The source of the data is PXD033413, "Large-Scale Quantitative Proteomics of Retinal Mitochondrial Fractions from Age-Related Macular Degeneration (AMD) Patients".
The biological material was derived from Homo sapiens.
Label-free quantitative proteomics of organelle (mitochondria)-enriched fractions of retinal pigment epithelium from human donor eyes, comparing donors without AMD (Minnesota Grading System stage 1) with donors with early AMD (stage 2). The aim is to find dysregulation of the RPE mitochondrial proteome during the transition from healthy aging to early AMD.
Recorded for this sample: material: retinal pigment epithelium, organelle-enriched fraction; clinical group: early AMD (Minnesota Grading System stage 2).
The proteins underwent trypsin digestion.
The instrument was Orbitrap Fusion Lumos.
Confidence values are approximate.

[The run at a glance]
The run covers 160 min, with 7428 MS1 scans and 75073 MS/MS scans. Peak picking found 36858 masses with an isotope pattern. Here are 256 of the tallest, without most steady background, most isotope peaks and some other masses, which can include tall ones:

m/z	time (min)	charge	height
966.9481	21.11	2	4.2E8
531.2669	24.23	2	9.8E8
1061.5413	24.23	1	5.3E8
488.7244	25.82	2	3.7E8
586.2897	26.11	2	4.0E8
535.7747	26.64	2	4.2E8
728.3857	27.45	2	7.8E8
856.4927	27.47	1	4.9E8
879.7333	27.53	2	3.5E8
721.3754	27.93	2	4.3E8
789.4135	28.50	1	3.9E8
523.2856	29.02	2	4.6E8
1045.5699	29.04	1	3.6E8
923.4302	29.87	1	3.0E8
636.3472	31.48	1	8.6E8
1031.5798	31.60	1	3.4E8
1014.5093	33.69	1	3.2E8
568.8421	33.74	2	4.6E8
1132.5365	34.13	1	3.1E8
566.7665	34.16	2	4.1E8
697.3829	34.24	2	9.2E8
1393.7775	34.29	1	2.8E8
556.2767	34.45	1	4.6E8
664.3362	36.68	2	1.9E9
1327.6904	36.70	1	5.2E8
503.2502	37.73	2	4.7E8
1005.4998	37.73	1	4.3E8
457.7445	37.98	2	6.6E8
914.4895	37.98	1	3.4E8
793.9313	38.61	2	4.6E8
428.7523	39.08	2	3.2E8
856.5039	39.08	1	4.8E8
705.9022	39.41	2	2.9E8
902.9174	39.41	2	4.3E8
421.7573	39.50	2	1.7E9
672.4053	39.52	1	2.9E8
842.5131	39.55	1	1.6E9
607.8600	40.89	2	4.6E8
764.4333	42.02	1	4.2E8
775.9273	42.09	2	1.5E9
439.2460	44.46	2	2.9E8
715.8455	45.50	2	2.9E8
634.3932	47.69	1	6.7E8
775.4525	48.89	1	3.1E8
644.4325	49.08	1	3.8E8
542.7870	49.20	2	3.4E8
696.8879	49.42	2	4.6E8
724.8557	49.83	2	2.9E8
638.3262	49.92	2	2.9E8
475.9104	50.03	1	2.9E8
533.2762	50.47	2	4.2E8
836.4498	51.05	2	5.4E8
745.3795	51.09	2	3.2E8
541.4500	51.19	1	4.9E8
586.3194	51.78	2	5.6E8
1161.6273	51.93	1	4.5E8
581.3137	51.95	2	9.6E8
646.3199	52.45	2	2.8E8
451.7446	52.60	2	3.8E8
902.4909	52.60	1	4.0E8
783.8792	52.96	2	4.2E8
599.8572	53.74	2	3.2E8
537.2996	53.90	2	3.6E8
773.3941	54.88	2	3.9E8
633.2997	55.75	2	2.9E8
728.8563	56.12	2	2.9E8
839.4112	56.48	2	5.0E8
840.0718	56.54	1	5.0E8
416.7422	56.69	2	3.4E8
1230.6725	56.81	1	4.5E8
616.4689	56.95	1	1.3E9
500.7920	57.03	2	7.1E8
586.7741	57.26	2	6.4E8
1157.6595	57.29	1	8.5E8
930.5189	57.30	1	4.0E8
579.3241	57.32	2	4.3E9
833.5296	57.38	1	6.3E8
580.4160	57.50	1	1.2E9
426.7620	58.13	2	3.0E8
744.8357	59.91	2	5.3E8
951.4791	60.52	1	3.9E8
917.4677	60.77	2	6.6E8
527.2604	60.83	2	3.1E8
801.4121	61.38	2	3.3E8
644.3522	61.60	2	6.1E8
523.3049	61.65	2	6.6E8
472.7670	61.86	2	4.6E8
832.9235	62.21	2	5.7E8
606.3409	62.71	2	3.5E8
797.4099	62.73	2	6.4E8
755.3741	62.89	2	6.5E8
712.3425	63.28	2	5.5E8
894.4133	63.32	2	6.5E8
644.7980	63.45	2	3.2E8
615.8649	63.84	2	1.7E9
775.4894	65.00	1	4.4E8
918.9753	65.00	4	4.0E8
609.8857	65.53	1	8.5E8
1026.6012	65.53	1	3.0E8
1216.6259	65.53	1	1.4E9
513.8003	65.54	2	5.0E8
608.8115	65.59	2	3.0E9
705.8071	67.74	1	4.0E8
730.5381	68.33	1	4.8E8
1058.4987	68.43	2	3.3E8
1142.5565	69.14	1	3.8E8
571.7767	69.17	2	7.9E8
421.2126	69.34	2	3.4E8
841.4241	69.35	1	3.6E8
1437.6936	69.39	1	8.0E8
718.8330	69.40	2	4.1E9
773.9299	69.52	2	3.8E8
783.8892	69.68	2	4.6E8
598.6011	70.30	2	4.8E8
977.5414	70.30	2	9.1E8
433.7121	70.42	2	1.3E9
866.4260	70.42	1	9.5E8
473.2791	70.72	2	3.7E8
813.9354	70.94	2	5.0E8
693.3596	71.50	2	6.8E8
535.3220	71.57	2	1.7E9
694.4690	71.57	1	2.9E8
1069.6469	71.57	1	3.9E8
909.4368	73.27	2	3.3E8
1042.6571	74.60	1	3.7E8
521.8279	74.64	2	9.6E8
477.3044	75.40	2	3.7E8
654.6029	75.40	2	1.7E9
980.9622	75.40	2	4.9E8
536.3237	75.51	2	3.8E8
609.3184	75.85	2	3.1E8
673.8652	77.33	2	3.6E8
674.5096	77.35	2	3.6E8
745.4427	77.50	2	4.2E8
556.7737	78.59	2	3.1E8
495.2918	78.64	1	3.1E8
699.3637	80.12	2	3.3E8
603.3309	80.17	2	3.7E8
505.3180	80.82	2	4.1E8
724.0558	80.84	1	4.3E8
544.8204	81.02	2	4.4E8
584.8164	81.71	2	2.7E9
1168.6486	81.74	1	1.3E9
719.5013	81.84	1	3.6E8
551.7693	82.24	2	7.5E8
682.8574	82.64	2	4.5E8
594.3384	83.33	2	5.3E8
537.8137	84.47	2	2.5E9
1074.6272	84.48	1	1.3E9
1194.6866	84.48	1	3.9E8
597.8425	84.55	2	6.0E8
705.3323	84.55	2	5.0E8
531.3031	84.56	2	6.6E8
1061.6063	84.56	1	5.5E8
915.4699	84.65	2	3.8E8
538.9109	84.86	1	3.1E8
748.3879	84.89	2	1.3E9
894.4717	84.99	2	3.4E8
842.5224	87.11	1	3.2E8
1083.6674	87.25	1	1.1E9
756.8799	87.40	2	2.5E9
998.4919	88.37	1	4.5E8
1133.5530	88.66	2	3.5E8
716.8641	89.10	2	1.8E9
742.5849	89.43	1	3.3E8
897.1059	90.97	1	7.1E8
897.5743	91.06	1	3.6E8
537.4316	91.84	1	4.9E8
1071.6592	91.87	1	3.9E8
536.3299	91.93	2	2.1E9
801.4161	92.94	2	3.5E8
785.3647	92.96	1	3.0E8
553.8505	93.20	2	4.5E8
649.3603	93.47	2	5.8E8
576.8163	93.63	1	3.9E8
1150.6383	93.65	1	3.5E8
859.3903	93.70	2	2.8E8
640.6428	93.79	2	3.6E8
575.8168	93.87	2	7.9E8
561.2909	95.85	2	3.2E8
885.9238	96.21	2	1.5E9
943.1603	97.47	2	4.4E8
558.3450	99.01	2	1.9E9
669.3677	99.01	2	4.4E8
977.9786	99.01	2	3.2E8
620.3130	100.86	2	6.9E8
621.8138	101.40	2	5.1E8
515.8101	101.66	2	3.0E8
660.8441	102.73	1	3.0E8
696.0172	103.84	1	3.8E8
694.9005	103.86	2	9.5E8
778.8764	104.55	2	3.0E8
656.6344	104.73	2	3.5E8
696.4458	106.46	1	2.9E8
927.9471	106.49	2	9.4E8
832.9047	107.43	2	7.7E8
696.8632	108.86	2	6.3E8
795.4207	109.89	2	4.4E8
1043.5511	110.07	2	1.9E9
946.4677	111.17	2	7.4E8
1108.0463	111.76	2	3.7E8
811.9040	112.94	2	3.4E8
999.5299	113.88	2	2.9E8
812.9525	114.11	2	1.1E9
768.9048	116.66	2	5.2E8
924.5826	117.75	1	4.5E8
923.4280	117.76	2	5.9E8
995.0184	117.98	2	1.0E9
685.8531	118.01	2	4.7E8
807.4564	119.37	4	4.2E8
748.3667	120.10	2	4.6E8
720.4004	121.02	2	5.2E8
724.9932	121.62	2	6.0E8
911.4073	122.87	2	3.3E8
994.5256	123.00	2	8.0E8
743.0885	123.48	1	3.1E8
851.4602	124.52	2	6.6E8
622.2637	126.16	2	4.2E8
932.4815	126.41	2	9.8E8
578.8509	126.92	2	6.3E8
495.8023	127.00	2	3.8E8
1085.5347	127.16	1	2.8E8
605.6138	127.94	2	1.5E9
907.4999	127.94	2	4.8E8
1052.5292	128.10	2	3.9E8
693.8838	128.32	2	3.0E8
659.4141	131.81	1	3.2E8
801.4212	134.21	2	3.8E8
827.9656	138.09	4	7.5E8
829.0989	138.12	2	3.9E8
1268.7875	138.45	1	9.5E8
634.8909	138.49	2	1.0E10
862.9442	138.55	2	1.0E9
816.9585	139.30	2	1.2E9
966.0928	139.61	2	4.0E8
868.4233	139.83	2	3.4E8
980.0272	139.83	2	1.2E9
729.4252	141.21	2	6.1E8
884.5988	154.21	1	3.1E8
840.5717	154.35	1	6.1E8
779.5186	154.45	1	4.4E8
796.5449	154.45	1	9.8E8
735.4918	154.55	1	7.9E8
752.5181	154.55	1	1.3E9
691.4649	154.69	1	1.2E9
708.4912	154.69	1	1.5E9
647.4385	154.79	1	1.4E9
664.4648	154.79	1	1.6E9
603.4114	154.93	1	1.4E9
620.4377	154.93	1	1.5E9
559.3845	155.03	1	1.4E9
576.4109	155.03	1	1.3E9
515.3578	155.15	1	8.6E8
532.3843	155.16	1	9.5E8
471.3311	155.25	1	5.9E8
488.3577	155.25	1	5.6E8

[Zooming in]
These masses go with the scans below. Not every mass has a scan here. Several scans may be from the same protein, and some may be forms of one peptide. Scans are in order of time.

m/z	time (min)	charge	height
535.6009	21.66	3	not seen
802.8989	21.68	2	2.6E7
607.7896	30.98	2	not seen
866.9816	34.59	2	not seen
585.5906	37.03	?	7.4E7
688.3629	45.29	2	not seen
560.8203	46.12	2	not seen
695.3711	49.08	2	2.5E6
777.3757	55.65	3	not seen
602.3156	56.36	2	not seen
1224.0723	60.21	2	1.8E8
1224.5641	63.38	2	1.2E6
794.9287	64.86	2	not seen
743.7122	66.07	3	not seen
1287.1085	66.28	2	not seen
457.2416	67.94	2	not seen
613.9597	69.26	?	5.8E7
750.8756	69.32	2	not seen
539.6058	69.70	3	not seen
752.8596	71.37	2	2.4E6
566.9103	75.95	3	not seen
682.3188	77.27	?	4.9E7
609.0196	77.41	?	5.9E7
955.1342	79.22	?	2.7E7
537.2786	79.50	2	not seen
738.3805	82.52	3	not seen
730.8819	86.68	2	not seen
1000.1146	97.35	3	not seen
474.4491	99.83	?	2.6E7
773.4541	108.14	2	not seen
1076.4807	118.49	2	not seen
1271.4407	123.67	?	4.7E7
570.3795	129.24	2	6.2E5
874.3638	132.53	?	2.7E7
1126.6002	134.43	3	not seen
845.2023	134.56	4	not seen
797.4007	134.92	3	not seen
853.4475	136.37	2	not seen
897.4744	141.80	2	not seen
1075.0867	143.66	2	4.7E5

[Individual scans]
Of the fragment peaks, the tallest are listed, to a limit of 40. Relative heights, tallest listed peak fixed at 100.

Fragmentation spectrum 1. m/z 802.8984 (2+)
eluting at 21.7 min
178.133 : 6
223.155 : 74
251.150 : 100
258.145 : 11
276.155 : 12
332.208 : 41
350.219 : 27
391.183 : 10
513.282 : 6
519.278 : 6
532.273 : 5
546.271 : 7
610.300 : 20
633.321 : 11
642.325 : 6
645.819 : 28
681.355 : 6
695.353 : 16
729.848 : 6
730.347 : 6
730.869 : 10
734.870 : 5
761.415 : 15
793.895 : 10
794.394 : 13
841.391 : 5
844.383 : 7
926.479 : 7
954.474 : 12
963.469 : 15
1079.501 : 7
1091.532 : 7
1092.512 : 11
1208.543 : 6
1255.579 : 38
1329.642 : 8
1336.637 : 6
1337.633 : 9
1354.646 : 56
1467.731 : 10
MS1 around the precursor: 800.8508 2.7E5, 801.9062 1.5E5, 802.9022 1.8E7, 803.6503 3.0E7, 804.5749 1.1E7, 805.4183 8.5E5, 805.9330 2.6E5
Matches:
1. HLVYESDKNKDEK 99%
Protein: Reticulocalbin-1 (RCN1, Q15293)
Annotation:
223.16  a2+
251.15  b2+
258.15  y2-H2O+
276.16  y2+
332.21  b3-H2O+
350.22  b3+
391.18  y3+
513.28  b4+
519.28  y4+
633.32  y5+
642.33  b5+
729.85  b12++
730.35  b12++ isotope
761.42  y6+
793.90  prec-H2O++
794.39  prec-H2O++ isotope
844.38  b7+
954.47  b8-H2O+
963.47  y8+
1092.51  y9+
1255.58  y10+
1329.64  b11+
1336.64  y11-H2O+
1337.63  y11-NH3+
1354.65  y11+
1467.73  y12+

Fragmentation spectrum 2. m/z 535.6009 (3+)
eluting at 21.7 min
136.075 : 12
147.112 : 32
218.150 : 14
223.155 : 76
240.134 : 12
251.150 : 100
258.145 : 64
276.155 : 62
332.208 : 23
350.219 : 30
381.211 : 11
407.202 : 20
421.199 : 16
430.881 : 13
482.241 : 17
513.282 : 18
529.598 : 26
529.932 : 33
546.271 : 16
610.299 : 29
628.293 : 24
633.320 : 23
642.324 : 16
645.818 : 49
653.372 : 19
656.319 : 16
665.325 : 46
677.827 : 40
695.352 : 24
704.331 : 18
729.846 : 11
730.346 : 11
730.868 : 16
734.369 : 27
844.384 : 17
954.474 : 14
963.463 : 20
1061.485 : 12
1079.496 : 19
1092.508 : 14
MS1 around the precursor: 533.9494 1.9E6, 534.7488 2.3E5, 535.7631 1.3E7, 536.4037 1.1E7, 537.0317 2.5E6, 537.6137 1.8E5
Same neutral mass as scan 1, at another charge and at about the same time. Shared peaks include that scan's b3+, b4+, b5+, b7+, b12++, y2+, y5+ and y9+.
Matches:
1. HLVYESDKNKDEK 99%
Protein: Reticulocalbin-1 (RCN1, Q15293)
Annotation:
136.08  immonium Y
147.11  y1+
223.16  a2+
251.15  b2+
258.15  y2-H2O+
276.16  y2+
332.21  b3-H2O+
350.22  b3+
381.21  y6++
482.24  y8++
513.28  b4+
529.60  prec-H2O+++
529.93  prec-H2O+++ isotope
628.29  y10++
633.32  y5+
642.32  b5+
656.32  b11-H2O++
665.33  b11++
677.83  y11++
729.85  b12++
730.35  b12++ isotope
734.37  y12++
844.38  b7+
954.47  b8-H2O+
1092.51  y9+

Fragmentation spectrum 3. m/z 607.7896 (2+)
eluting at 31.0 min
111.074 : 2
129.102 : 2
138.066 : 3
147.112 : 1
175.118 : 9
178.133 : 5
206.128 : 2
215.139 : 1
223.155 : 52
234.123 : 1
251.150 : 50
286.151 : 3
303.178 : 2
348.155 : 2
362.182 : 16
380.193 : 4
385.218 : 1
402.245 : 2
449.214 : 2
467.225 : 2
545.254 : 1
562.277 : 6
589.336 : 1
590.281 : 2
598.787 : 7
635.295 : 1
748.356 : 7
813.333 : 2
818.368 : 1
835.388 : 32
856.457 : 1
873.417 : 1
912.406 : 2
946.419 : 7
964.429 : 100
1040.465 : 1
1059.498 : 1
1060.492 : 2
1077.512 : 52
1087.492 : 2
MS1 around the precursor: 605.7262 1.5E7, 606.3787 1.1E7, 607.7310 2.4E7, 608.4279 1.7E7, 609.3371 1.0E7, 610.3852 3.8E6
Matches:
1. HLESWC(cam)VQR 99%
Protein: NADH dehydrogenase [ubiquinone] 1 beta subcomplex subunit 9 (NDUFB9, Q9Y6M9)
Annotation:
175.12  y1+
223.16  a2+
251.15  b2+
286.15  y2-NH3+
303.18  y2+
362.18  b3-H2O+
380.19  b3+
385.22  y3-NH3+
402.25  y3+
449.21  b4-H2O+
467.23  b4+
545.25  y4-NH3+
562.28  y4+
598.79  prec-H2O++
635.30  b5-H2O+
748.36  y5+
813.33  b6+
818.37  y6-NH3+
835.39  y6+
912.41  b7+
946.42  y7-H2O+
964.43  y7+
1040.47  b8+
1059.50  y8-H2O+
1060.49  y8-NH3+
1077.51  y8+

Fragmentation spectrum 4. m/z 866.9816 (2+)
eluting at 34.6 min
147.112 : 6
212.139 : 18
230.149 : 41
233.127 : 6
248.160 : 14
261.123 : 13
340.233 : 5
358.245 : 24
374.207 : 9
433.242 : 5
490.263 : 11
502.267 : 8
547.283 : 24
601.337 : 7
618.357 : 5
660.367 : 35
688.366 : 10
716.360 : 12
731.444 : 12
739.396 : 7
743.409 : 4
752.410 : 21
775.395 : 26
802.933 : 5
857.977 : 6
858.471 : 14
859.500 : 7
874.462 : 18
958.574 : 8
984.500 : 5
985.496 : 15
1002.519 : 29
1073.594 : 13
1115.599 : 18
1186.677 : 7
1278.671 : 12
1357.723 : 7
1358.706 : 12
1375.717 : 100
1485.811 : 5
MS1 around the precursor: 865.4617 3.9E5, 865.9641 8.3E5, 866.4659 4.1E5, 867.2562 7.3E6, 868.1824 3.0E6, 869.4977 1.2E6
Matches:
1. KTKPYIQVDIGGGQTK 99%
Protein: Endoplasmic reticulum chaperone BiP (HSPA5, P11021)
Annotation:
147.11  y1+
212.14  b2-H2O+
230.15  b2+
233.13  int(PY-CO)
248.16  y2+
261.12  int(PY)
340.23  b3-H2O+
358.25  b3+
374.21  int(PYI)
433.24  y4+
490.26  y5+
502.27  int(PYIQ)
547.28  y6+
601.34  b5-NH3+
618.36  b5+
660.37  y7+
688.37  y13++
716.36  int(PYIQVD)
731.44  b6+
743.41  b14++
752.41  y14++
775.40  y8+
802.93  y15++
857.98  prec-H2O++
858.47  prec-NH3++
859.50  b7+
874.46  y9+
958.57  b8+
984.50  y10-H2O+
985.50  y10-NH3+
1002.52  y10+
1073.59  b9+
1115.60  y11+
1186.68  b10+
1278.67  y12+
1358.71  y13-NH3+
1375.72  y13+
1485.81  b14+

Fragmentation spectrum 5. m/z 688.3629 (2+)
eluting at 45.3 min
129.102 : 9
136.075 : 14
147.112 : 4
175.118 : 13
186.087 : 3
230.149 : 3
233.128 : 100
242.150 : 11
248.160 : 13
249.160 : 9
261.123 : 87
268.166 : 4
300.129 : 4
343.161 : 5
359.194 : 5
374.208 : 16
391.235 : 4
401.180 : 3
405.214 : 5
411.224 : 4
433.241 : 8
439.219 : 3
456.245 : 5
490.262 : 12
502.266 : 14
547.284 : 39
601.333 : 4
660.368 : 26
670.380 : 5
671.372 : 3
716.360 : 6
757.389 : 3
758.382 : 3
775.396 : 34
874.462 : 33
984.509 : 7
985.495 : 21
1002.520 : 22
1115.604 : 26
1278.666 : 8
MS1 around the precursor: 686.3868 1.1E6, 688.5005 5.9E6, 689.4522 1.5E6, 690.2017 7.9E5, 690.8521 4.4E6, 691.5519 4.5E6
Relative to scan 4, this peptide measures about 357.24 Da lighter. Shared peaks include scan 4's y5+, y6+, y7+, y8+, y9+, y10+, y11+ and y12+. Moved by the same mass: scan 4's b5+ to 261.12 (b2+ here), b6+ to 374.21 (b3+ here), b7+ to 502.27 (b4+ here), b8+ to 601.33 (b5+ here), b9+ to 716.36 (b6+ here).
Matches:
1. PYIQVDIGGGQTK 99%
Protein: Endoplasmic reticulum chaperone BiP (HSPA5, P11021)
Annotation:
129.10  y1-H2O+
136.08  immonium Y
147.11  y1+
186.09  int(GQ)
230.15  y2-H2O+
233.13  a2+
242.15  int(IQ)
248.16  y2+
261.12  b2+
300.13  int(GGGQ)
343.16  int(QVD)
359.19  y3-NH3+
374.21  b3+
405.21  int(YIQ)
433.24  y4+
456.25  int(IQVD)
490.26  y5+
502.27  b4+
547.28  y6+
601.33  b5+
660.37  y7+
716.36  b6+
757.39  y8-H2O+
775.40  y8+
874.46  y9+
984.51  y10-H2O+
985.50  y10-NH3+
1002.52  y10+
1115.60  y11+
1278.67  y12+

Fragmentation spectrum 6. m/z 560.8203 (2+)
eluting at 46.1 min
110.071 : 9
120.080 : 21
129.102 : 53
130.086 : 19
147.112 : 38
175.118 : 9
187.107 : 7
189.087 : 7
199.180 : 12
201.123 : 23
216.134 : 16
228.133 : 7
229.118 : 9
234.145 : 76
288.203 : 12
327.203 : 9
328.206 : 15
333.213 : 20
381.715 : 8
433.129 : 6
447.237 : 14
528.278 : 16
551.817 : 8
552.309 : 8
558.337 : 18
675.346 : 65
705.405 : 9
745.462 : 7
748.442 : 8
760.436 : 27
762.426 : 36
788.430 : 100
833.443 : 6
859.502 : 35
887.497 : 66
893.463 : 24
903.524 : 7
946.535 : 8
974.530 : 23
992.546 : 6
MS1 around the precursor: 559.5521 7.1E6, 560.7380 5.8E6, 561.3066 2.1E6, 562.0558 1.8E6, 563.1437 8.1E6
Matches:
1. REELFIVSK 99%
Protein: Aldo-keto reductase family 1 member B1 (AKR1B1, P15121)
Annotation:
120.08  immonium F
129.10  y1-H2O+
130.09  y1-NH3+
147.11  y1+
187.11  int(VS)
216.13  y2-H2O+
234.15  y2+
333.21  y3+
528.28  b4+
551.82  prec-H2O++
552.31  prec-NH3++
675.35  b5+
760.44  a6+
788.43  b6+
859.50  a7+
887.50  b7+
946.54  a8+
974.53  b8+

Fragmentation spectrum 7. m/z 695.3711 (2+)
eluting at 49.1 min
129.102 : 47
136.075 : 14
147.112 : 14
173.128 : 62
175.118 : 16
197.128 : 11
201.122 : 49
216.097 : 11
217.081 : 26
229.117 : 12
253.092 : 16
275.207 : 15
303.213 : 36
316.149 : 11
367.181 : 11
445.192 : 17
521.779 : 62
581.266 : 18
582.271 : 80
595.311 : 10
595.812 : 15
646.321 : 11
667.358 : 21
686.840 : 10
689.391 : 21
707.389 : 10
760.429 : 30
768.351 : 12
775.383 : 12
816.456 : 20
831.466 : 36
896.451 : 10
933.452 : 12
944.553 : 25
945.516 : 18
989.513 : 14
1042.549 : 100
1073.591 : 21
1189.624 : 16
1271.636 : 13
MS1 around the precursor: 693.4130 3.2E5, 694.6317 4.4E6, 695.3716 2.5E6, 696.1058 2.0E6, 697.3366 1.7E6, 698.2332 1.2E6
Matches:
1. SLFPENLQADKK 99%
Protein: Unconventional myosin-Ie (MYO1E, Q12965)
Annotation:
129.10  y1-H2O+
147.11  y1+
173.13  a2+
201.12  b2+
275.21  y2+
521.78  y9++
595.31  y10++
816.46  y7+
1042.55  y9+
1189.62  y10+
Probably co-isolated: SEVELAAALSDKR, 2+, precursor 694.87. Ions: y1+ 175.12, b2+ 217.08, y2+ 303.21, b3+ 316.15, b4+ 445.19, y6+ 689.39, y7+ 760.43, y8+ 831.47, y9+ 944.55, y10+ 1073.59

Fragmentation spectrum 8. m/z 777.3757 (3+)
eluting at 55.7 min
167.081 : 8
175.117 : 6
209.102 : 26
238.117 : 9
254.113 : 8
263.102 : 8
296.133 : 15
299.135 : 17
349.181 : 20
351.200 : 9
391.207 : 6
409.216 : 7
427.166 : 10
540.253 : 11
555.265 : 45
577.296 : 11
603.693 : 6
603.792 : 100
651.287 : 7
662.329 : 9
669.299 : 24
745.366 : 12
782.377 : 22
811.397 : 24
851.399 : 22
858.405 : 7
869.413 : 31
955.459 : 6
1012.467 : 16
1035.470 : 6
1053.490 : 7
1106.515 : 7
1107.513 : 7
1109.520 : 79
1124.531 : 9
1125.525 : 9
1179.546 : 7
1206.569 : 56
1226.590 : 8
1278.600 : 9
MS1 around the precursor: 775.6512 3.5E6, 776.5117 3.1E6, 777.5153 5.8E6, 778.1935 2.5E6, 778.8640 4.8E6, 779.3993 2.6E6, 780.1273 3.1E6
Matches:
1. AHSLMELSPSAPPGGSPHLDSSR 99%
Protein: Stromal interaction molecule 1 (STIM1, Q13586)
Annotation:
175.12  y1+
209.10  b2+
296.13  b3+
349.18  y3+
391.21  b4-H2O+
409.22  b4+
540.25  b5+
555.27  y11++
577.30  y5+
603.79  y12++
651.29  b6-H2O+
669.30  b6+
782.38  b7+
811.40  y7+
851.40  b8-H2O+
869.41  b8+
955.46  y9+
1012.47  y10+
1035.47  b10-H2O+
1053.49  b10+
1106.52  b11-H2O+
1107.51  b11-H2O+ isotope
1109.52  y11+
1124.53  b11+
1125.53  b11+ isotope
1206.57  y12+

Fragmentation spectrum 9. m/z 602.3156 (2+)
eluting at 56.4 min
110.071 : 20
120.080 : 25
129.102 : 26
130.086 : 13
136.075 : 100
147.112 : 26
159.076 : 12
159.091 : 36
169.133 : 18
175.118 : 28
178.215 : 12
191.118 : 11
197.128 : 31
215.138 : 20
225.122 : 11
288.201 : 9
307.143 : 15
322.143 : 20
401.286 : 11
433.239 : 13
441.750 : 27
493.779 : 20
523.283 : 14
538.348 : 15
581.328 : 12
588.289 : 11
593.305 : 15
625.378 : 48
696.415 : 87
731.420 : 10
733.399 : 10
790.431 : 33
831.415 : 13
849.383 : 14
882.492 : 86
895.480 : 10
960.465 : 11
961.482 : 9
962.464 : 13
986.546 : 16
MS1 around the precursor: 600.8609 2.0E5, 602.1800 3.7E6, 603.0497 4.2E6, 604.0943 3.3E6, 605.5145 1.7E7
Matches:
1. TGYWASHLLR 99%
Protein: UDP-glucose:glycoprotein glucosyltransferase 2 (UGGT2, Q9NYU1)
Annotation:
110.07  immonium H
136.08  immonium Y
159.08  b2+
159.09  immonium W
175.12  y1+
288.20  y2+
322.14  b3+
401.29  y3+
433.24  y7-NH3++
441.75  y7++
523.28  y8++
538.35  y4+
593.31  prec-H2O++
625.38  y5+
696.42  y6+
882.49  y7+

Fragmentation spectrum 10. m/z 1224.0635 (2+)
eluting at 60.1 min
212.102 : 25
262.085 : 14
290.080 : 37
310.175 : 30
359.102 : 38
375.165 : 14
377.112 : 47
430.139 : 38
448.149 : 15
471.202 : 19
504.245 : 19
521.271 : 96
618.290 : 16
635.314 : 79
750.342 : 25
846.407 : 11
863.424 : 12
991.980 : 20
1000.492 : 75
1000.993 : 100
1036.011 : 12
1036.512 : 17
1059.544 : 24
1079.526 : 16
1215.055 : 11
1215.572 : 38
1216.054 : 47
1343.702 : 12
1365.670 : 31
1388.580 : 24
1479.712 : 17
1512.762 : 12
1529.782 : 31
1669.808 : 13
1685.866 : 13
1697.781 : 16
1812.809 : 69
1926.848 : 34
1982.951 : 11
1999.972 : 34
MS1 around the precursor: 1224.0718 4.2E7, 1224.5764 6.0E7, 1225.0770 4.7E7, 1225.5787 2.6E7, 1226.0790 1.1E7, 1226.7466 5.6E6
Matches:
1. C(cam)ESAPGC(cam)GVWQRPVIDNPNYK 99%
Protein: Calnexin (CANX, P27824)
Annotation:
212.10  int(NP)
262.09  a2+
290.08  b2+
310.18  y2+
359.10  b3-H2O+
375.17  int(PNY)
377.11  b3+
430.14  b4-H2O+
448.15  b4+
471.20  int(PGC(cam)GV)
504.25  y4-NH3+
521.27  y4+
618.29  y5-NH3+
635.31  y5+
750.34  y6+
863.42  y7+
991.98  y17-NH3++
1000.49  y17++
1000.99  y17++ isotope
1036.01  y18++
1036.51  y18++ isotope
1059.54  y9+
1079.53  y19++
1215.06  prec-H2O++
1343.70  y11+
1388.58  b12+
1512.76  y12-NH3+
1529.78  y12+
1685.87  y14+
1697.78  b15+
1812.81  b16+
1926.85  b17+
1982.95  y17-NH3+
1999.97  y17+

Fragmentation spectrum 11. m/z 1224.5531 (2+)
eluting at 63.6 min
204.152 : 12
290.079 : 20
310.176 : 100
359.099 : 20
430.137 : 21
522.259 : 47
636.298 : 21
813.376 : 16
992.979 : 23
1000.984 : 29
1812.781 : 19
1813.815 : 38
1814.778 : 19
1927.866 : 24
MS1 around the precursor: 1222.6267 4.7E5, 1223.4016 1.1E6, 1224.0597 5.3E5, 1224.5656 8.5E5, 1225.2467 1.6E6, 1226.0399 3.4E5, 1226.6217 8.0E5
Against scan 10, this peptide measures about 0.98 Da heavier. Shared peaks include that scan's b2+ and y2+. Moved by the same mass, divided by the ion's charge: scan 10's y4+ to 522.26, y5+ to 636.30, y17++ to 1000.98.
Matches:
1. C(cam)ESAPGC(cam)GVWQRPVIDNPN(deam)YK 90%
Protein: Calnexin (CANX, P27824)
Annotation:
290.08  b2+
310.18  y2+
359.10  b3-H2O+
430.14  b4-H2O+
522.26  y4+
636.30  y5+
1000.98  y17++

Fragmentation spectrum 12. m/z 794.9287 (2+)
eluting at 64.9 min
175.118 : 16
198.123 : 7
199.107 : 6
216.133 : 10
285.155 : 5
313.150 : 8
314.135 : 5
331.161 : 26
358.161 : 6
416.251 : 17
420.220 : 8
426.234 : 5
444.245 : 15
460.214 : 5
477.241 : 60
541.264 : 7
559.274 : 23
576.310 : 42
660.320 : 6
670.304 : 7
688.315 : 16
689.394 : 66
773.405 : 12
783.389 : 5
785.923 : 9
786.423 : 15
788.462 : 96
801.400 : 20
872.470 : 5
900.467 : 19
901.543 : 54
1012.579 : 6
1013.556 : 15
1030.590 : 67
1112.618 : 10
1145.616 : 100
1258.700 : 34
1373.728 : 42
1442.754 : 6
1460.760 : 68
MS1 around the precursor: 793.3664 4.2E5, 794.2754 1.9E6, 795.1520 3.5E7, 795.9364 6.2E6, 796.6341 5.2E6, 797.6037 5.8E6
Matches:
1. KSDIDEIVLVGGSTR 99%
Protein: Endoplasmic reticulum chaperone BiP (HSPA5, P11021)
Annotation:
175.12  y1+
198.12  b2-H2O+
199.11  b2-NH3+
216.13  b2+
313.15  b3-H2O+
314.14  b3-NH3+
331.16  b3+
358.16  int(IDE)
416.25  a4+
420.22  y4+
426.23  b4-H2O+
444.25  b4+
460.21  y5-NH3+
477.24  y5+
541.26  b5-H2O+
559.27  b5+
576.31  y6+
660.32  a6+
670.30  b6-H2O+
688.32  b6+
689.39  y7+
773.41  a7+
783.39  b7-H2O+
785.92  prec-H2O++
786.42  prec-NH3++
788.46  y8+
801.40  b7+
872.47  a8+
900.47  b8+
901.54  y9+
1012.58  y10-H2O+
1013.56  b9+
1030.59  y10+
1112.62  b10+
1145.62  y11+
1258.70  y12+
1373.73  y13+
1442.75  y14-H2O+
1460.76  y14+

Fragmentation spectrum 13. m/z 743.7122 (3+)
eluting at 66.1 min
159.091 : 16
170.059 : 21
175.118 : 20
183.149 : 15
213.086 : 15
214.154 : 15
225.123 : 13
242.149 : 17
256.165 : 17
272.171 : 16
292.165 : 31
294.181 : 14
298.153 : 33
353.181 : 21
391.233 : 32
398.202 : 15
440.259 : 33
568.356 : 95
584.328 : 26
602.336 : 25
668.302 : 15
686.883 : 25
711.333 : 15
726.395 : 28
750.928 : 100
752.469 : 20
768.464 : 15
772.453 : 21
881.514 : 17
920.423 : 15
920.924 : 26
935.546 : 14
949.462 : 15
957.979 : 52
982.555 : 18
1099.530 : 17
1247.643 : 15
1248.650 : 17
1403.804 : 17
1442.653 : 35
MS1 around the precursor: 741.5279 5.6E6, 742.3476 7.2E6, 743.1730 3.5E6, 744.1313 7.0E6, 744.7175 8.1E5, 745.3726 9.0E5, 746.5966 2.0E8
Matches:
1. WKPPMIDNPSYQGIW(ox)KPR 40%
Protein: Calnexin (CANX, P27824), if the peptide is right
Annotation:
159.09  immonium W
175.12  y1+
272.17  y2+
298.15  b2-NH3+
584.33  y4-H2O+
602.34  y4+
668.30  int(PPMIDN)
772.45  y6+
949.46  y16-NH3++
957.98  y16++
1247.64  y10+
1248.65  y10+ isotope

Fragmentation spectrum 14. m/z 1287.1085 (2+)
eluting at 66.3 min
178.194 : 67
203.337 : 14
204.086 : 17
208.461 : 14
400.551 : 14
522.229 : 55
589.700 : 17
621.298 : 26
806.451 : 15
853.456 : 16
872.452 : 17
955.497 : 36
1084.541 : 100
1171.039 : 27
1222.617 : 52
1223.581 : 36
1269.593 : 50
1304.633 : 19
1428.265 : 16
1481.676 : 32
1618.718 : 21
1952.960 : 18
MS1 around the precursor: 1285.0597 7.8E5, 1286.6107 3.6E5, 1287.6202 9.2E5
Matches:
1. RSYDVPPPPMEPDHPFYSNISK 60%
Protein: Phosphoglycerate mutase 1 (PGAM1, P18669) (or a close relative), if the peptide is right
Annotation:
522.23  b4+
621.30  b5+
955.50  y8+
1269.59  b11+
1304.63  y11+
1481.68  b13+
1618.72  b14+
1952.96  y17+

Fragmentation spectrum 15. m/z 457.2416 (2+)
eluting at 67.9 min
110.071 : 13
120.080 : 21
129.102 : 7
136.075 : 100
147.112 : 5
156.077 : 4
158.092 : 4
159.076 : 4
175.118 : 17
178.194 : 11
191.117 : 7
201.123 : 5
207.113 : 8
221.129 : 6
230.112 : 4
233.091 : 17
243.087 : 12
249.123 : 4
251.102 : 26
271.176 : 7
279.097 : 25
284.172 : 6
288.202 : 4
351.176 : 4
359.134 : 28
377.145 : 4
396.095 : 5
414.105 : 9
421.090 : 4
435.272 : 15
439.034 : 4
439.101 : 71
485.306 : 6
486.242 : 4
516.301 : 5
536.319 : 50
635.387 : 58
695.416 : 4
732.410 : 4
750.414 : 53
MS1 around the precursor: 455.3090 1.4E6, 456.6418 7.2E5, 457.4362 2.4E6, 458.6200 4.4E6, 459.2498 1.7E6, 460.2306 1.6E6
Matches:
1. YDVTFLR 99%
Protein: UDP-glucose:glycoprotein glucosyltransferase 2 (UGGT2, Q9NYU1)
Annotation:
120.08  immonium F
136.08  immonium Y
158.09  y1-NH3+
175.12  y1+
201.12  int(VT)
221.13  int(TF-CO)
249.12  int(TF)
251.10  a2+
271.18  y2-NH3+
279.10  b2+
288.20  y2+
435.27  y3+
536.32  y4+
635.39  y5+
732.41  y6-H2O+
750.41  y6+

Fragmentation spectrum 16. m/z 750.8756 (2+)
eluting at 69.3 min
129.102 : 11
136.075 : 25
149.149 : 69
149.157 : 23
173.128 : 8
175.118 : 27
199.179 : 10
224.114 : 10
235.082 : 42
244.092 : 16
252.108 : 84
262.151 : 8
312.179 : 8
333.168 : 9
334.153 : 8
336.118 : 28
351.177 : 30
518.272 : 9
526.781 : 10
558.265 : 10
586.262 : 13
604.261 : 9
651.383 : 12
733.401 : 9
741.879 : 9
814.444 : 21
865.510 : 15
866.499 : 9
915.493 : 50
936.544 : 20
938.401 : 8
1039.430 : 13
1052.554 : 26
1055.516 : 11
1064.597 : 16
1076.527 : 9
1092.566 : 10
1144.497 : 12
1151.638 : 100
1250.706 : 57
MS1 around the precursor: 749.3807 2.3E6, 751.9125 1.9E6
Matches:
1. YGDLHTYLLYSR 99%
Protein: Tyrosine-protein kinase Mer (MERTK, Q12866)
Annotation:
136.08  immonium Y
175.12  y1+
262.15  y2+
336.12  b3+
518.27  y8-NH3++
526.78  y8++
558.27  a5+
586.26  b5+
651.38  y5+
741.88  prec-H2O++
814.44  y6+
915.49  y7+
1052.55  y8+
1076.53  b9+

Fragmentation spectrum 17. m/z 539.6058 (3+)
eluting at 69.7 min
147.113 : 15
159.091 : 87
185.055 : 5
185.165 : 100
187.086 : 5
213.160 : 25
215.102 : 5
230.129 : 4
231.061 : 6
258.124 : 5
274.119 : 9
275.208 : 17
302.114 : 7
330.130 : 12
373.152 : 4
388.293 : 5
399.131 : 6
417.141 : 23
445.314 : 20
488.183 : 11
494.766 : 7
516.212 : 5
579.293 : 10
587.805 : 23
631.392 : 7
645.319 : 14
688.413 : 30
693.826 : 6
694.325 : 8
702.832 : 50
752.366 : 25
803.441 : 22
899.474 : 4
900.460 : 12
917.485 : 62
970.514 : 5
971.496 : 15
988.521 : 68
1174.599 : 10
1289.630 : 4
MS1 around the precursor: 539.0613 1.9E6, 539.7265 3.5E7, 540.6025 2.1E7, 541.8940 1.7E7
Matches:
1. IVDDWANDGWGLKK 99%
Protein: Calnexin (CANX, P27824)
Annotation:
147.11  y1+
159.09  immonium W
185.17  a2+
213.16  b2+
215.10  int(VD)
230.13  int(WA-CO)
231.06  int(DD)
258.12  int(WA)
274.12  int(DW-CO)
275.21  y2+
302.11  int(DW)
330.13  int(VDD)
373.15  int(DWA)
388.29  y3+
417.14  int(DDW)
445.31  y4+
494.77  y9++
516.21  int(VDDW)
579.29  y10-NH3++
587.81  y10++
631.39  y5+
645.32  y11++
688.41  y6+
693.83  y12-H2O++
694.33  y12-NH3++
702.83  y12++
752.37  y13++
803.44  y7+
899.47  y8-H2O+
900.46  y8-NH3+
917.49  y8+
970.51  y9-H2O+
971.50  y9-NH3+
988.52  y9+
1174.60  y10+
1289.63  y11+

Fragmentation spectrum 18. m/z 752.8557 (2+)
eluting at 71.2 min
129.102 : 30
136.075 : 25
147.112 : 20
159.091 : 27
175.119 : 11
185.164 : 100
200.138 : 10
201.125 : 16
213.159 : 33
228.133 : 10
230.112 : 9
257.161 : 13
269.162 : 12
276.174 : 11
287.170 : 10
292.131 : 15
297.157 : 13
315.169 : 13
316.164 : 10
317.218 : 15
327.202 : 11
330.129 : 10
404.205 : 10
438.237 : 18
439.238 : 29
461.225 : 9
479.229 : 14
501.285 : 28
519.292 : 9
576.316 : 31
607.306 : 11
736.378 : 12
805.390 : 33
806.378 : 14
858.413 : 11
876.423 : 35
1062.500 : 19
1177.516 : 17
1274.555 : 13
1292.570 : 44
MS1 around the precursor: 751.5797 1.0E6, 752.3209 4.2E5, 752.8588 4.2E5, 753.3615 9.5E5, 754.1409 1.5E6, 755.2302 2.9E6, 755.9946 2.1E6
Against scan 17, this peptide measures about 112.10 Da lighter. The peaks in common include that scan's b2+ and y1+. Shifted by that mass: scan 17's y5+ to 519.29 (y4+ here), y6+ to 576.32 (y5+ here), y8+ to 805.39 (y7+ here), y9+ to 876.42 (y8+ here), y10+ to 1062.50 (y9+ here).
Matches:
1. IVDDWANDGW(ox)GLK 90%
Protein: Calnexin (CANX, P27824)
Annotation:
129.10  y1-H2O+
147.11  y1+
159.09  immonium W
185.16  a2+
213.16  b2+
317.22  y3+
330.13  int(VDD)
501.29  y4-H2O+
519.29  y4+
576.32  y5+
805.39  y7+
858.41  y8-H2O+
876.42  y8+
1062.50  y9+
1177.52  y10+
1274.56  y11-H2O+
1292.57  y11+

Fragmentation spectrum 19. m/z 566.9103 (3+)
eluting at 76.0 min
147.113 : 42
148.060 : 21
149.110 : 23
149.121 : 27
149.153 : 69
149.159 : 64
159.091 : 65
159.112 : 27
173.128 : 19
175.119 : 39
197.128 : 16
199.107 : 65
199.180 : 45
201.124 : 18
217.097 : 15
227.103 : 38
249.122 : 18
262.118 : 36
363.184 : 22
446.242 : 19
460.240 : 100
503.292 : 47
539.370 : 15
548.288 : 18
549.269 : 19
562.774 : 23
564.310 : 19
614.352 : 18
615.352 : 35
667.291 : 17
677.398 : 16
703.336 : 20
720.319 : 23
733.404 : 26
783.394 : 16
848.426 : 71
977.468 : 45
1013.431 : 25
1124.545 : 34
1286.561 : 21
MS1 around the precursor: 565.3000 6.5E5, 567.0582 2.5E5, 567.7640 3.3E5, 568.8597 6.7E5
Matches:
1. PEWC(cam)LDDWHPSEK 99%
Protein: NADH dehydrogenase [ubiquinone] 1 beta subcomplex subunit 9 (NDUFB9, Q9Y6M9)
Annotation:
147.11  y1+
159.09  immonium W
199.11  a2+
227.10  b2+
363.18  y3+
460.24  y4+
783.39  y6+
1013.43  y8+
1286.56  y10+

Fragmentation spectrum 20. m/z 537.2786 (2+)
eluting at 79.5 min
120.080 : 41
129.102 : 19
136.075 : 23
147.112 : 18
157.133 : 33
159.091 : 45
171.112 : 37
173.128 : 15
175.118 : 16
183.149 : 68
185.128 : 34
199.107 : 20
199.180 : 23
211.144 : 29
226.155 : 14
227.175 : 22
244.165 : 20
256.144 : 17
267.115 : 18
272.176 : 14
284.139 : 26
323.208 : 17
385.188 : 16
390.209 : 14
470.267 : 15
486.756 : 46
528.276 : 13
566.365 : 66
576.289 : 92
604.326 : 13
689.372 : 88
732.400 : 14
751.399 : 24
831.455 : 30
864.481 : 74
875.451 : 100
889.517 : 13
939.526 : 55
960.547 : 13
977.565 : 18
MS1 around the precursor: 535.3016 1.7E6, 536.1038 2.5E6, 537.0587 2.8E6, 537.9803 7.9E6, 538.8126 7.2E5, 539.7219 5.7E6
Matches:
1. TPWLWNTR 99%
Protein: Ceramide synthase 6 (CERS6, Q6ZMG9)
Annotation:
159.09  immonium W
171.11  a2+
175.12  y1+
199.11  b2+
385.19  b3+
390.21  y3+
486.76  y7++
528.28  prec-H2O++
576.29  y4+
689.37  y5+
875.45  y6+

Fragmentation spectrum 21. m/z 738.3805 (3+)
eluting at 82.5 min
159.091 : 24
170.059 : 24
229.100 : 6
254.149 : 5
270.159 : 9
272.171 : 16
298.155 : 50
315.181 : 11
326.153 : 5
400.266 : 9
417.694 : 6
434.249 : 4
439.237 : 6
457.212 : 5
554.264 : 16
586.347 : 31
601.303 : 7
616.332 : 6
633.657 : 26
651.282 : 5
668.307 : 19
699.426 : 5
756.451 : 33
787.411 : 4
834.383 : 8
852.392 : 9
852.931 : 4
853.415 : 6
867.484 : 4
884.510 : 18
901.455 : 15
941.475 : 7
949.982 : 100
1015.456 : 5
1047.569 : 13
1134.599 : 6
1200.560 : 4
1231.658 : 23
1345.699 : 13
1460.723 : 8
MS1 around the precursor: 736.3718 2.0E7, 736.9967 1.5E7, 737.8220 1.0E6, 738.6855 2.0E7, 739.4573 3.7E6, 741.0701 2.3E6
Matches:
1. WKPPMIDNPSYQGIWKPR 99%
Protein: Calnexin (CANX, P27824)
Annotation:
159.09  immonium W
229.10  int(PM)
272.17  y2+
298.16  b2-NH3+
315.18  b2+
326.15  int(PPM)
400.27  y3+
434.25  y7-NH3++
439.24  int(PPMI)
457.21  int(PMID)
554.26  int(PPMID)
586.35  y4+
601.30  y15+++
616.33  y10++
633.66  y16+++
668.31  int(PPMIDN)
699.43  y5+
756.45  y6+
787.41  y13++
852.93  y14++
867.48  y7-NH3+
884.51  y7+
901.46  y15++
941.48  y16-NH3++
949.98  y16++
1047.57  y8+
1134.60  y9+
1231.66  y10+
1345.70  y11+
1460.72  y12+

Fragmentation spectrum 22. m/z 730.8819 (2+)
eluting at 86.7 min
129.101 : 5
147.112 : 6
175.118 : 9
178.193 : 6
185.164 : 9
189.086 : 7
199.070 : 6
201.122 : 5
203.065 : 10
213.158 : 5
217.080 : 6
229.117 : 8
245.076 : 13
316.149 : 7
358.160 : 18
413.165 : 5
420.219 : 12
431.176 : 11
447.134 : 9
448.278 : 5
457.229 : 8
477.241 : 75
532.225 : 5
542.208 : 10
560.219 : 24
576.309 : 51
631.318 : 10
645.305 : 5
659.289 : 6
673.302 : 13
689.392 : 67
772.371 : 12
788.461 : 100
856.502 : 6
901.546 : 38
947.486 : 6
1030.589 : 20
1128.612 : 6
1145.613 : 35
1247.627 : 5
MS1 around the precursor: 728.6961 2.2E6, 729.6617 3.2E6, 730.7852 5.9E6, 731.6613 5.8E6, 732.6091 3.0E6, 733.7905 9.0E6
Compared with scan 12, the neutral mass is about 128.09 Da lighter. Shared peaks include that scan's y4+, y5+, y6+, y7+, y8+, y9+, y10+ and y11+. Moved by the same mass: scan 12's b3+ to 203.07 (b2+ here), b4+ to 316.15 (b3+ here), b5+ to 431.18 (b4+ here), b6+ to 560.22 (b5+ here), b7+ to 673.30 (b6+ here).
Matches:
1. SDIDEIVLVGGSTR 99%
Protein: Endoplasmic reticulum chaperone BiP (HSPA5, P11021)
Annotation:
175.12  y1+
185.16  int(IV-CO)
189.09  int(ST)
201.12  int(DI-CO)
203.07  b2+
213.16  int(IV)
217.08  int(DE-CO)
229.12  int(DI)
245.08  int(DE)
316.15  b3+
358.16  int(IDE)
413.17  b4-H2O+
420.22  y4+
431.18  b4+
457.23  int(DEIV)
477.24  y5+
532.23  a5+
542.21  b5-H2O+
560.22  b5+
576.31  y6+
645.31  a6+
673.30  b6+
689.39  y7+
772.37  b7+
788.46  y8+
901.55  y9+
1030.59  y10+
1145.61  y11+

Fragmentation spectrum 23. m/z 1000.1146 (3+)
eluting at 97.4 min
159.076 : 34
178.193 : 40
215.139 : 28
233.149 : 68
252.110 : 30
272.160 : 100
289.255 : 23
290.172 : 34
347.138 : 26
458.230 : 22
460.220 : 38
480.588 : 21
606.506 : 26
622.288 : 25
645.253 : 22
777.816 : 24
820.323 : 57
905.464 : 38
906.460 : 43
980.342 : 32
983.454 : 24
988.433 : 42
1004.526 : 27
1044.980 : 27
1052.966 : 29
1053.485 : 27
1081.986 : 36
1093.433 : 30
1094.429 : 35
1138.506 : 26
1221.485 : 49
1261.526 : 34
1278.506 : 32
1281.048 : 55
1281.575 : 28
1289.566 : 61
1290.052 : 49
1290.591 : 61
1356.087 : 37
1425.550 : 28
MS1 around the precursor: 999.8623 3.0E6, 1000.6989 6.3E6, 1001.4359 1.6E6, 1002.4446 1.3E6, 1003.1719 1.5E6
Matches:
1. KEAESC(cam)DC(cam)LQGFQLTHSLGGGTGSGMGTL 90%
Protein: Tubulin beta-4A chain (TUBB4A, P04350) (or a close relative)
Annotation:
159.08  int(GT)
215.14  y2-H2O+
233.15  y2+
272.16  y3-H2O+
290.17  y3+
347.14  int(GMGT)
458.23  b4+
460.22  y5-H2O+
622.29  y7+
820.32  b7+
980.34  b8+
1052.97  b18++
1093.43  b9+
1094.43  b9+ isotope
1138.51  b21++
1221.49  b10+
1278.51  b11+
1281.05  b25-NH3++
1289.57  b25++
1425.55  b12+

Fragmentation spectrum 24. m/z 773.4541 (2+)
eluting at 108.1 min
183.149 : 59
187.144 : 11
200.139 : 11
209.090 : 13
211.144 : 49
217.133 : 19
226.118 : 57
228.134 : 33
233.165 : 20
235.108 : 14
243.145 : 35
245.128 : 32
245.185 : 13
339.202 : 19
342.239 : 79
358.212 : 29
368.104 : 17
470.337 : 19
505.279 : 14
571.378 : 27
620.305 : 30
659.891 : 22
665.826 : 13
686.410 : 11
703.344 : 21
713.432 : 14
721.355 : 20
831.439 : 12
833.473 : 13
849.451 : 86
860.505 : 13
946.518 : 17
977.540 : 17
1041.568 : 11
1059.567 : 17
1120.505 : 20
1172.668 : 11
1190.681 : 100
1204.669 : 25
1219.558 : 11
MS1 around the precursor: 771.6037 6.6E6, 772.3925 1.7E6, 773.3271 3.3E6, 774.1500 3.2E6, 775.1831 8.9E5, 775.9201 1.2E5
Matches:
1. LNKPFLFDTKPLI 99%
Protein: Calnexin (CANX, P27824)
Annotation:
183.15  int(PL-CO)
200.14  a2+
211.14  int(PL)
217.13  int(PF-CO)
228.13  b2+
243.15  int(NK)
245.13  int(PF)
245.19  y2+
339.20  b3-NH3+
342.24  y3+
358.21  int(PFL)
470.34  y4+
505.28  int(PFLF)
571.38  y5+
620.31  int(PFLFD)
659.89  y11++
686.41  y6+
713.43  b6+
721.36  int(PFLFDT)
833.47  y7+
860.51  b7+
1172.67  y10-H2O+
1190.68  y10+
1204.67  b10+

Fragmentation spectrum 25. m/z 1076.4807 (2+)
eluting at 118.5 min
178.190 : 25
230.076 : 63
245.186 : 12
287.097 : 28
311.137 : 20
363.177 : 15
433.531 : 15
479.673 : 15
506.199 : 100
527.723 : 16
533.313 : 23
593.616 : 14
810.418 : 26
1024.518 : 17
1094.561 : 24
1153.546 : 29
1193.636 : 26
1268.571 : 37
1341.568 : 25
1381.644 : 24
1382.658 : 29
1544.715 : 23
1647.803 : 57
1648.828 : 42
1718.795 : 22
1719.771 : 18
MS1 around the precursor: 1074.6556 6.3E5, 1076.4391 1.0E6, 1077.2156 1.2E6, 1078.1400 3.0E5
Matches:
1. NDGFSSYLDEDVNYC(cam)ILK 99%
Protein: Protein GPR107 (GPR107, Q5VW38)
Annotation:
230.08  b2+
287.10  b3+
533.31  y4+
810.42  y6+
1024.52  y8+
1153.55  y9+
1268.57  y10+
1381.64  y11+
1382.66  y11+ isotope
1544.72  y12+
1718.80  y14+

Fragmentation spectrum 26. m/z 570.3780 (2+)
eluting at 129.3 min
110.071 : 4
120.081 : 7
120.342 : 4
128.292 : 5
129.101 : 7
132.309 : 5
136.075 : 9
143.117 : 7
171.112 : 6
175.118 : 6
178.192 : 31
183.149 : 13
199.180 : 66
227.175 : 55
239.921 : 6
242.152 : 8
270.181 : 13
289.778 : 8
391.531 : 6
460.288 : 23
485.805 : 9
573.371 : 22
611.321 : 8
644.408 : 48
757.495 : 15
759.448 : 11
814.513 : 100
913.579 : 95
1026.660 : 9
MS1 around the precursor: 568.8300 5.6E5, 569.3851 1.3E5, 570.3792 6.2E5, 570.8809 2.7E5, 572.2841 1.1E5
Matches:
1. LLVGLALATLR 99%
Protein: Endosomal/lysosomal proton channel TMEM175 (TMEM175, Q9BSA9)
Annotation:
143.12  int(GL-CO)
171.11  int(GL)
175.12  y1+
199.18  a2+
227.18  b2+
242.15  int(GLA)
270.18  int(LVG)
460.29  y4+
573.37  y5+
644.41  y6+
757.50  y7+
814.51  y8+
913.58  y9+
1026.66  y10+

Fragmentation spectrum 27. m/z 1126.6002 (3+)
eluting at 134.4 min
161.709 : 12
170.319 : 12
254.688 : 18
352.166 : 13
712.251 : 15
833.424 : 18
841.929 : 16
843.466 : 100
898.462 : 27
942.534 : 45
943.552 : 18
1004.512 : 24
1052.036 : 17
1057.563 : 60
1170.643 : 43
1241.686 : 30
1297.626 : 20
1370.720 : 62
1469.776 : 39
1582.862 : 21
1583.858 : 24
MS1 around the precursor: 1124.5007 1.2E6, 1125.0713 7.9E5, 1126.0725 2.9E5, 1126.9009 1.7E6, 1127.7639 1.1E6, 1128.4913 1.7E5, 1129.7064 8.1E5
Matches:
1. VPLFIRPEDDDEKQLLVEAIDVPAGTATLGR 90%
Protein: Integrin beta-4 (ITGB4, P16144)
Annotation:
841.93  b14++
843.47  y9+
898.46  b15++
942.53  y10+
1057.56  y11+
1170.64  y12+
1241.69  y13+
1297.63  b11+
1370.72  y14+
1469.78  y15+
1582.86  y16+
1583.86  y16+ isotope

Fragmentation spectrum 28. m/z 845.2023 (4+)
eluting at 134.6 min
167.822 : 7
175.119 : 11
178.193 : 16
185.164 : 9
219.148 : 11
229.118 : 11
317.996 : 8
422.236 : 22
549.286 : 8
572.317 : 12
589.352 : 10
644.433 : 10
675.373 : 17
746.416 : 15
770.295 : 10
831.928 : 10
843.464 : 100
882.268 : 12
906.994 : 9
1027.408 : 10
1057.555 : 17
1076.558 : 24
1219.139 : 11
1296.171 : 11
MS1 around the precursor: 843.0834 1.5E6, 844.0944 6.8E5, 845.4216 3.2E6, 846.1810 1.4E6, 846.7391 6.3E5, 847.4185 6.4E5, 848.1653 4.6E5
Matches:
1. VPLFIRPEDDDEKQLLVEAIDVPAGTATLGR 60%
Protein: Integrin beta-4 (ITGB4, P16144), if the peptide is right
Annotation:
175.12  y1+
229.12  int(VE)
422.24  y9++
675.37  y7+
746.42  y8+
843.46  y9+
1057.56  y11+

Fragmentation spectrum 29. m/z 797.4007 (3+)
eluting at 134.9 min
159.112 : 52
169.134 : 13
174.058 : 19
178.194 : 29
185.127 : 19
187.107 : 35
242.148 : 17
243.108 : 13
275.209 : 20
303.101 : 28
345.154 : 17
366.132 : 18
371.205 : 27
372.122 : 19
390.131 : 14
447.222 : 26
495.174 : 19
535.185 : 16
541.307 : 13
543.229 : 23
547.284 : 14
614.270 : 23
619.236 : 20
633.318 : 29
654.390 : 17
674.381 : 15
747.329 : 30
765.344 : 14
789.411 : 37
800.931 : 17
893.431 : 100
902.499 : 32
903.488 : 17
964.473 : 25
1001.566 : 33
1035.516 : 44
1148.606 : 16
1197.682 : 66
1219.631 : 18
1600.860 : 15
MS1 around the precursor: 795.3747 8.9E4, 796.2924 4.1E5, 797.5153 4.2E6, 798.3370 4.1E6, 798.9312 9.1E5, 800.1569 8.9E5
Matches:
1. (ac)-MESYDVIANQPVVIDNGSGVIK 90%
Protein: Alpha-centractin (ACTR1A, P61163)
Annotation:
174.06  b1+
303.10  b2+
366.13  int(SYD)
372.12  b3-H2O+
390.13  b3+
495.17  int(ESYD)
535.19  b4-H2O+
674.38  y7+
789.41  y8+
902.50  y9+
1001.57  y10+
1197.68  y12+

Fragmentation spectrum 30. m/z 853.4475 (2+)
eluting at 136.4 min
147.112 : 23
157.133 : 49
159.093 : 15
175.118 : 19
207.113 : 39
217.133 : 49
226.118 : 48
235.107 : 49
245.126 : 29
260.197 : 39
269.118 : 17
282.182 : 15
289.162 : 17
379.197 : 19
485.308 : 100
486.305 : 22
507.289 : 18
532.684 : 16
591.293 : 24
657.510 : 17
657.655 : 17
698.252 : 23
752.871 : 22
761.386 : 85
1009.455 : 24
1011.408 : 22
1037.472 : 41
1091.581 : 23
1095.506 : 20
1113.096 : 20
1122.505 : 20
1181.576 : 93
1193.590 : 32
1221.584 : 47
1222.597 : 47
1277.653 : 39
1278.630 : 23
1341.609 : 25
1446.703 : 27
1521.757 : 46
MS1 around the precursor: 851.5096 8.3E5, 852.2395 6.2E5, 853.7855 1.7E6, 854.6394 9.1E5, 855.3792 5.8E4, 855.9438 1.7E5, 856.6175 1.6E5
Matches:
1. ALPFWNEEIVPQIK + a sodium ion in place of a proton (+21.982 Da) (site open) 90%
Protein: Phosphoglycerate mutase 1 (PGAM1, P18669) (or a close relative)
Annotation:
147.11  y1+
157.13  a2+
159.09  immonium W
217.13  int(PF-CO)
226.12  int(PQ)
245.13  int(PF)
260.20  y2+
282.18  b3+
485.31  y4+
752.87  y12-NH3++
761.39  y12++
1009.46  b8+
1091.58  y9+
1122.51  b9+
1193.59  a10+
1221.58  b10+
1222.60  b10+ isotope
1277.65  y10+
1446.70  b12+
1521.76  y12+

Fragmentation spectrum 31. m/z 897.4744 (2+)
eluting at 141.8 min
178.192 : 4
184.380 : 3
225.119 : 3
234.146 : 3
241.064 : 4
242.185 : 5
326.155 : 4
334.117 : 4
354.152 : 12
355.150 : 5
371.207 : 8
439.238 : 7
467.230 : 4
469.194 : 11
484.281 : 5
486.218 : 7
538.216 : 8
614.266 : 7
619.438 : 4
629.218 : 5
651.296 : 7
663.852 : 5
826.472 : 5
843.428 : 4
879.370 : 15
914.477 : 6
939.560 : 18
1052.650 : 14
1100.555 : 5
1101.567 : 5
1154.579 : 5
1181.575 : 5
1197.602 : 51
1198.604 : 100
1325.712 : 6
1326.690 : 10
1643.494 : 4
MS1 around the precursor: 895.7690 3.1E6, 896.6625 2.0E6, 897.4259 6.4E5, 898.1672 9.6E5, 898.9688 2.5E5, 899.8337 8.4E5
Matches:
1. (pyro)-QLEDC(cam)LILQTLLHSK 99%
Protein: Rab3 GTPase-activating protein non-catalytic subunit (RAB3GAP2, Q9H2M9)
Annotation:
225.12  b2+
234.15  y2+
371.21  y3+
469.19  b4+
484.28  y4+
629.22  b5+
826.47  y7+
939.56  y8+
1052.65  y9+
1197.60  b10+

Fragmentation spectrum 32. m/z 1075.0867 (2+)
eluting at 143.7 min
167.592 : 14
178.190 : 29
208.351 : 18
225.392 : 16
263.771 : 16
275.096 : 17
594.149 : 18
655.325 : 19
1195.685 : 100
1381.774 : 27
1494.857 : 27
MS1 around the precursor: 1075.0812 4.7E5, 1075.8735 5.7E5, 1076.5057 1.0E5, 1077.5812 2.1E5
Matches:
1. LPSEDLLWPDIGVPIMVVR 60%
Protein: Exostosin-like 3 (EXTL3, O43909), if the peptide is right
Annotation:
655.33  b6+
1195.69  y11+
1381.77  y12+
1494.86  y13+

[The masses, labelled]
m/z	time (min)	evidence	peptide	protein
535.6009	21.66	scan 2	HLVYESDKNKDEK	RCN1
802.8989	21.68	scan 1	HLVYESDKNKDEK	RCN1
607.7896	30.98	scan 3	HLESWC(cam)VQR	NDUFB9
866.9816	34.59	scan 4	KTKPYIQVDIGGGQTK	HSPA5
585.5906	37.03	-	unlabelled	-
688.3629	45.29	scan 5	PYIQVDIGGGQTK	HSPA5
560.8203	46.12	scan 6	REELFIVSK	AKR1B1
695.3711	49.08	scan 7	SLFPENLQADKK	MYO1E
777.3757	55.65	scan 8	AHSLMELSPSAPPGGSPHLDSSR	STIM1
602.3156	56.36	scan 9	TGYWASHLLR	UGGT2
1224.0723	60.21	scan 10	C(cam)ESAPGC(cam)GVWQRPVIDNPNYK	CANX
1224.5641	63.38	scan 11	C(cam)ESAPGC(cam)GVWQRPVIDNPN(deam)YK	CANX
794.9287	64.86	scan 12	KSDIDEIVLVGGSTR	HSPA5
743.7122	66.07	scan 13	WKPPMIDNPSYQGIW(ox)KPR (only a guess)	CANX, if the peptide is right
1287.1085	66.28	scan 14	RSYDVPPPPMEPDHPFYSNISK (uncertain)	PGAM1 (or a close relative), if the peptide is right
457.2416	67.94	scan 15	YDVTFLR	UGGT2
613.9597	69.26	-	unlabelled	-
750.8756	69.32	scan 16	YGDLHTYLLYSR	MERTK
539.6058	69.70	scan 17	IVDDWANDGWGLKK	CANX
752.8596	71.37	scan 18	IVDDWANDGW(ox)GLK	CANX
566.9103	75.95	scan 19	PEWC(cam)LDDWHPSEK	NDUFB9
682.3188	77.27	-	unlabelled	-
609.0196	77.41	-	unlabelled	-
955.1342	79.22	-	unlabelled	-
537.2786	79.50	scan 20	TPWLWNTR	CERS6
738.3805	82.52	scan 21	WKPPMIDNPSYQGIWKPR	CANX
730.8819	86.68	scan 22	SDIDEIVLVGGSTR	HSPA5
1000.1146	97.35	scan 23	KEAESC(cam)DC(cam)LQGFQLTHSLGGGTGSGMGTL	TUBB4A (or a close relative)
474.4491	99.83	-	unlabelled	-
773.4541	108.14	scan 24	LNKPFLFDTKPLI	CANX
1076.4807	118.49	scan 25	NDGFSSYLDEDVNYC(cam)ILK	GPR107
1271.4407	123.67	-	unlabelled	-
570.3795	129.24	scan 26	LLVGLALATLR	TMEM175
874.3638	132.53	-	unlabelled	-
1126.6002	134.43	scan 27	VPLFIRPEDDDEKQLLVEAIDVPAGTATLGR	ITGB4
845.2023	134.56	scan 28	VPLFIRPEDDDEKQLLVEAIDVPAGTATLGR (uncertain)	ITGB4, if the peptide is right
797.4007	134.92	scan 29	(ac)-MESYDVIANQPVVIDNGSGVIK	ACTR1A
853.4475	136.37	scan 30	ALPFWNEEIVPQIK + a sodium ion in place of a proton (+21.982 Da) (site open)	PGAM1 (or a close relative)
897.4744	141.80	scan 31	(pyro)-QLEDC(cam)LILQTLLHSK	RAB3GAP2
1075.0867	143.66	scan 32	LPSEDLLWPDIGVPIMVVR (uncertain)	EXTL3, if the peptide is right

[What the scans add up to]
- Scans 3 and 19: 2 peptides of NADH dehydrogenase [ubiquinone] 1 beta subcomplex subunit 9 (NDUFB9, Q9Y6M9). These scans cover residues 26-34 and 100-112 of its 179 residues.
- Scans 4, 5, 12 and 22: 4 peptides of Endoplasmic reticulum chaperone BiP (HSPA5, P11021). These scans cover residues 123-138 and 353-367 of its 654 residues.
- Scans 9 and 15: 2 peptides of UDP-glucose:glycoprotein glucosyltransferase 2 (UGGT2, Q9NYU1). These scans cover residues 942-948 and 1375-1384 of its 1516 residues.
- Scans 10, 11, 17, 18, 21 and 24: 5 peptides of Calnexin (CANX, P27824). These scans cover residues 135-147, 360-380, 383-400 and 446-459 of its 592 residues. Scan 13 may belong here too.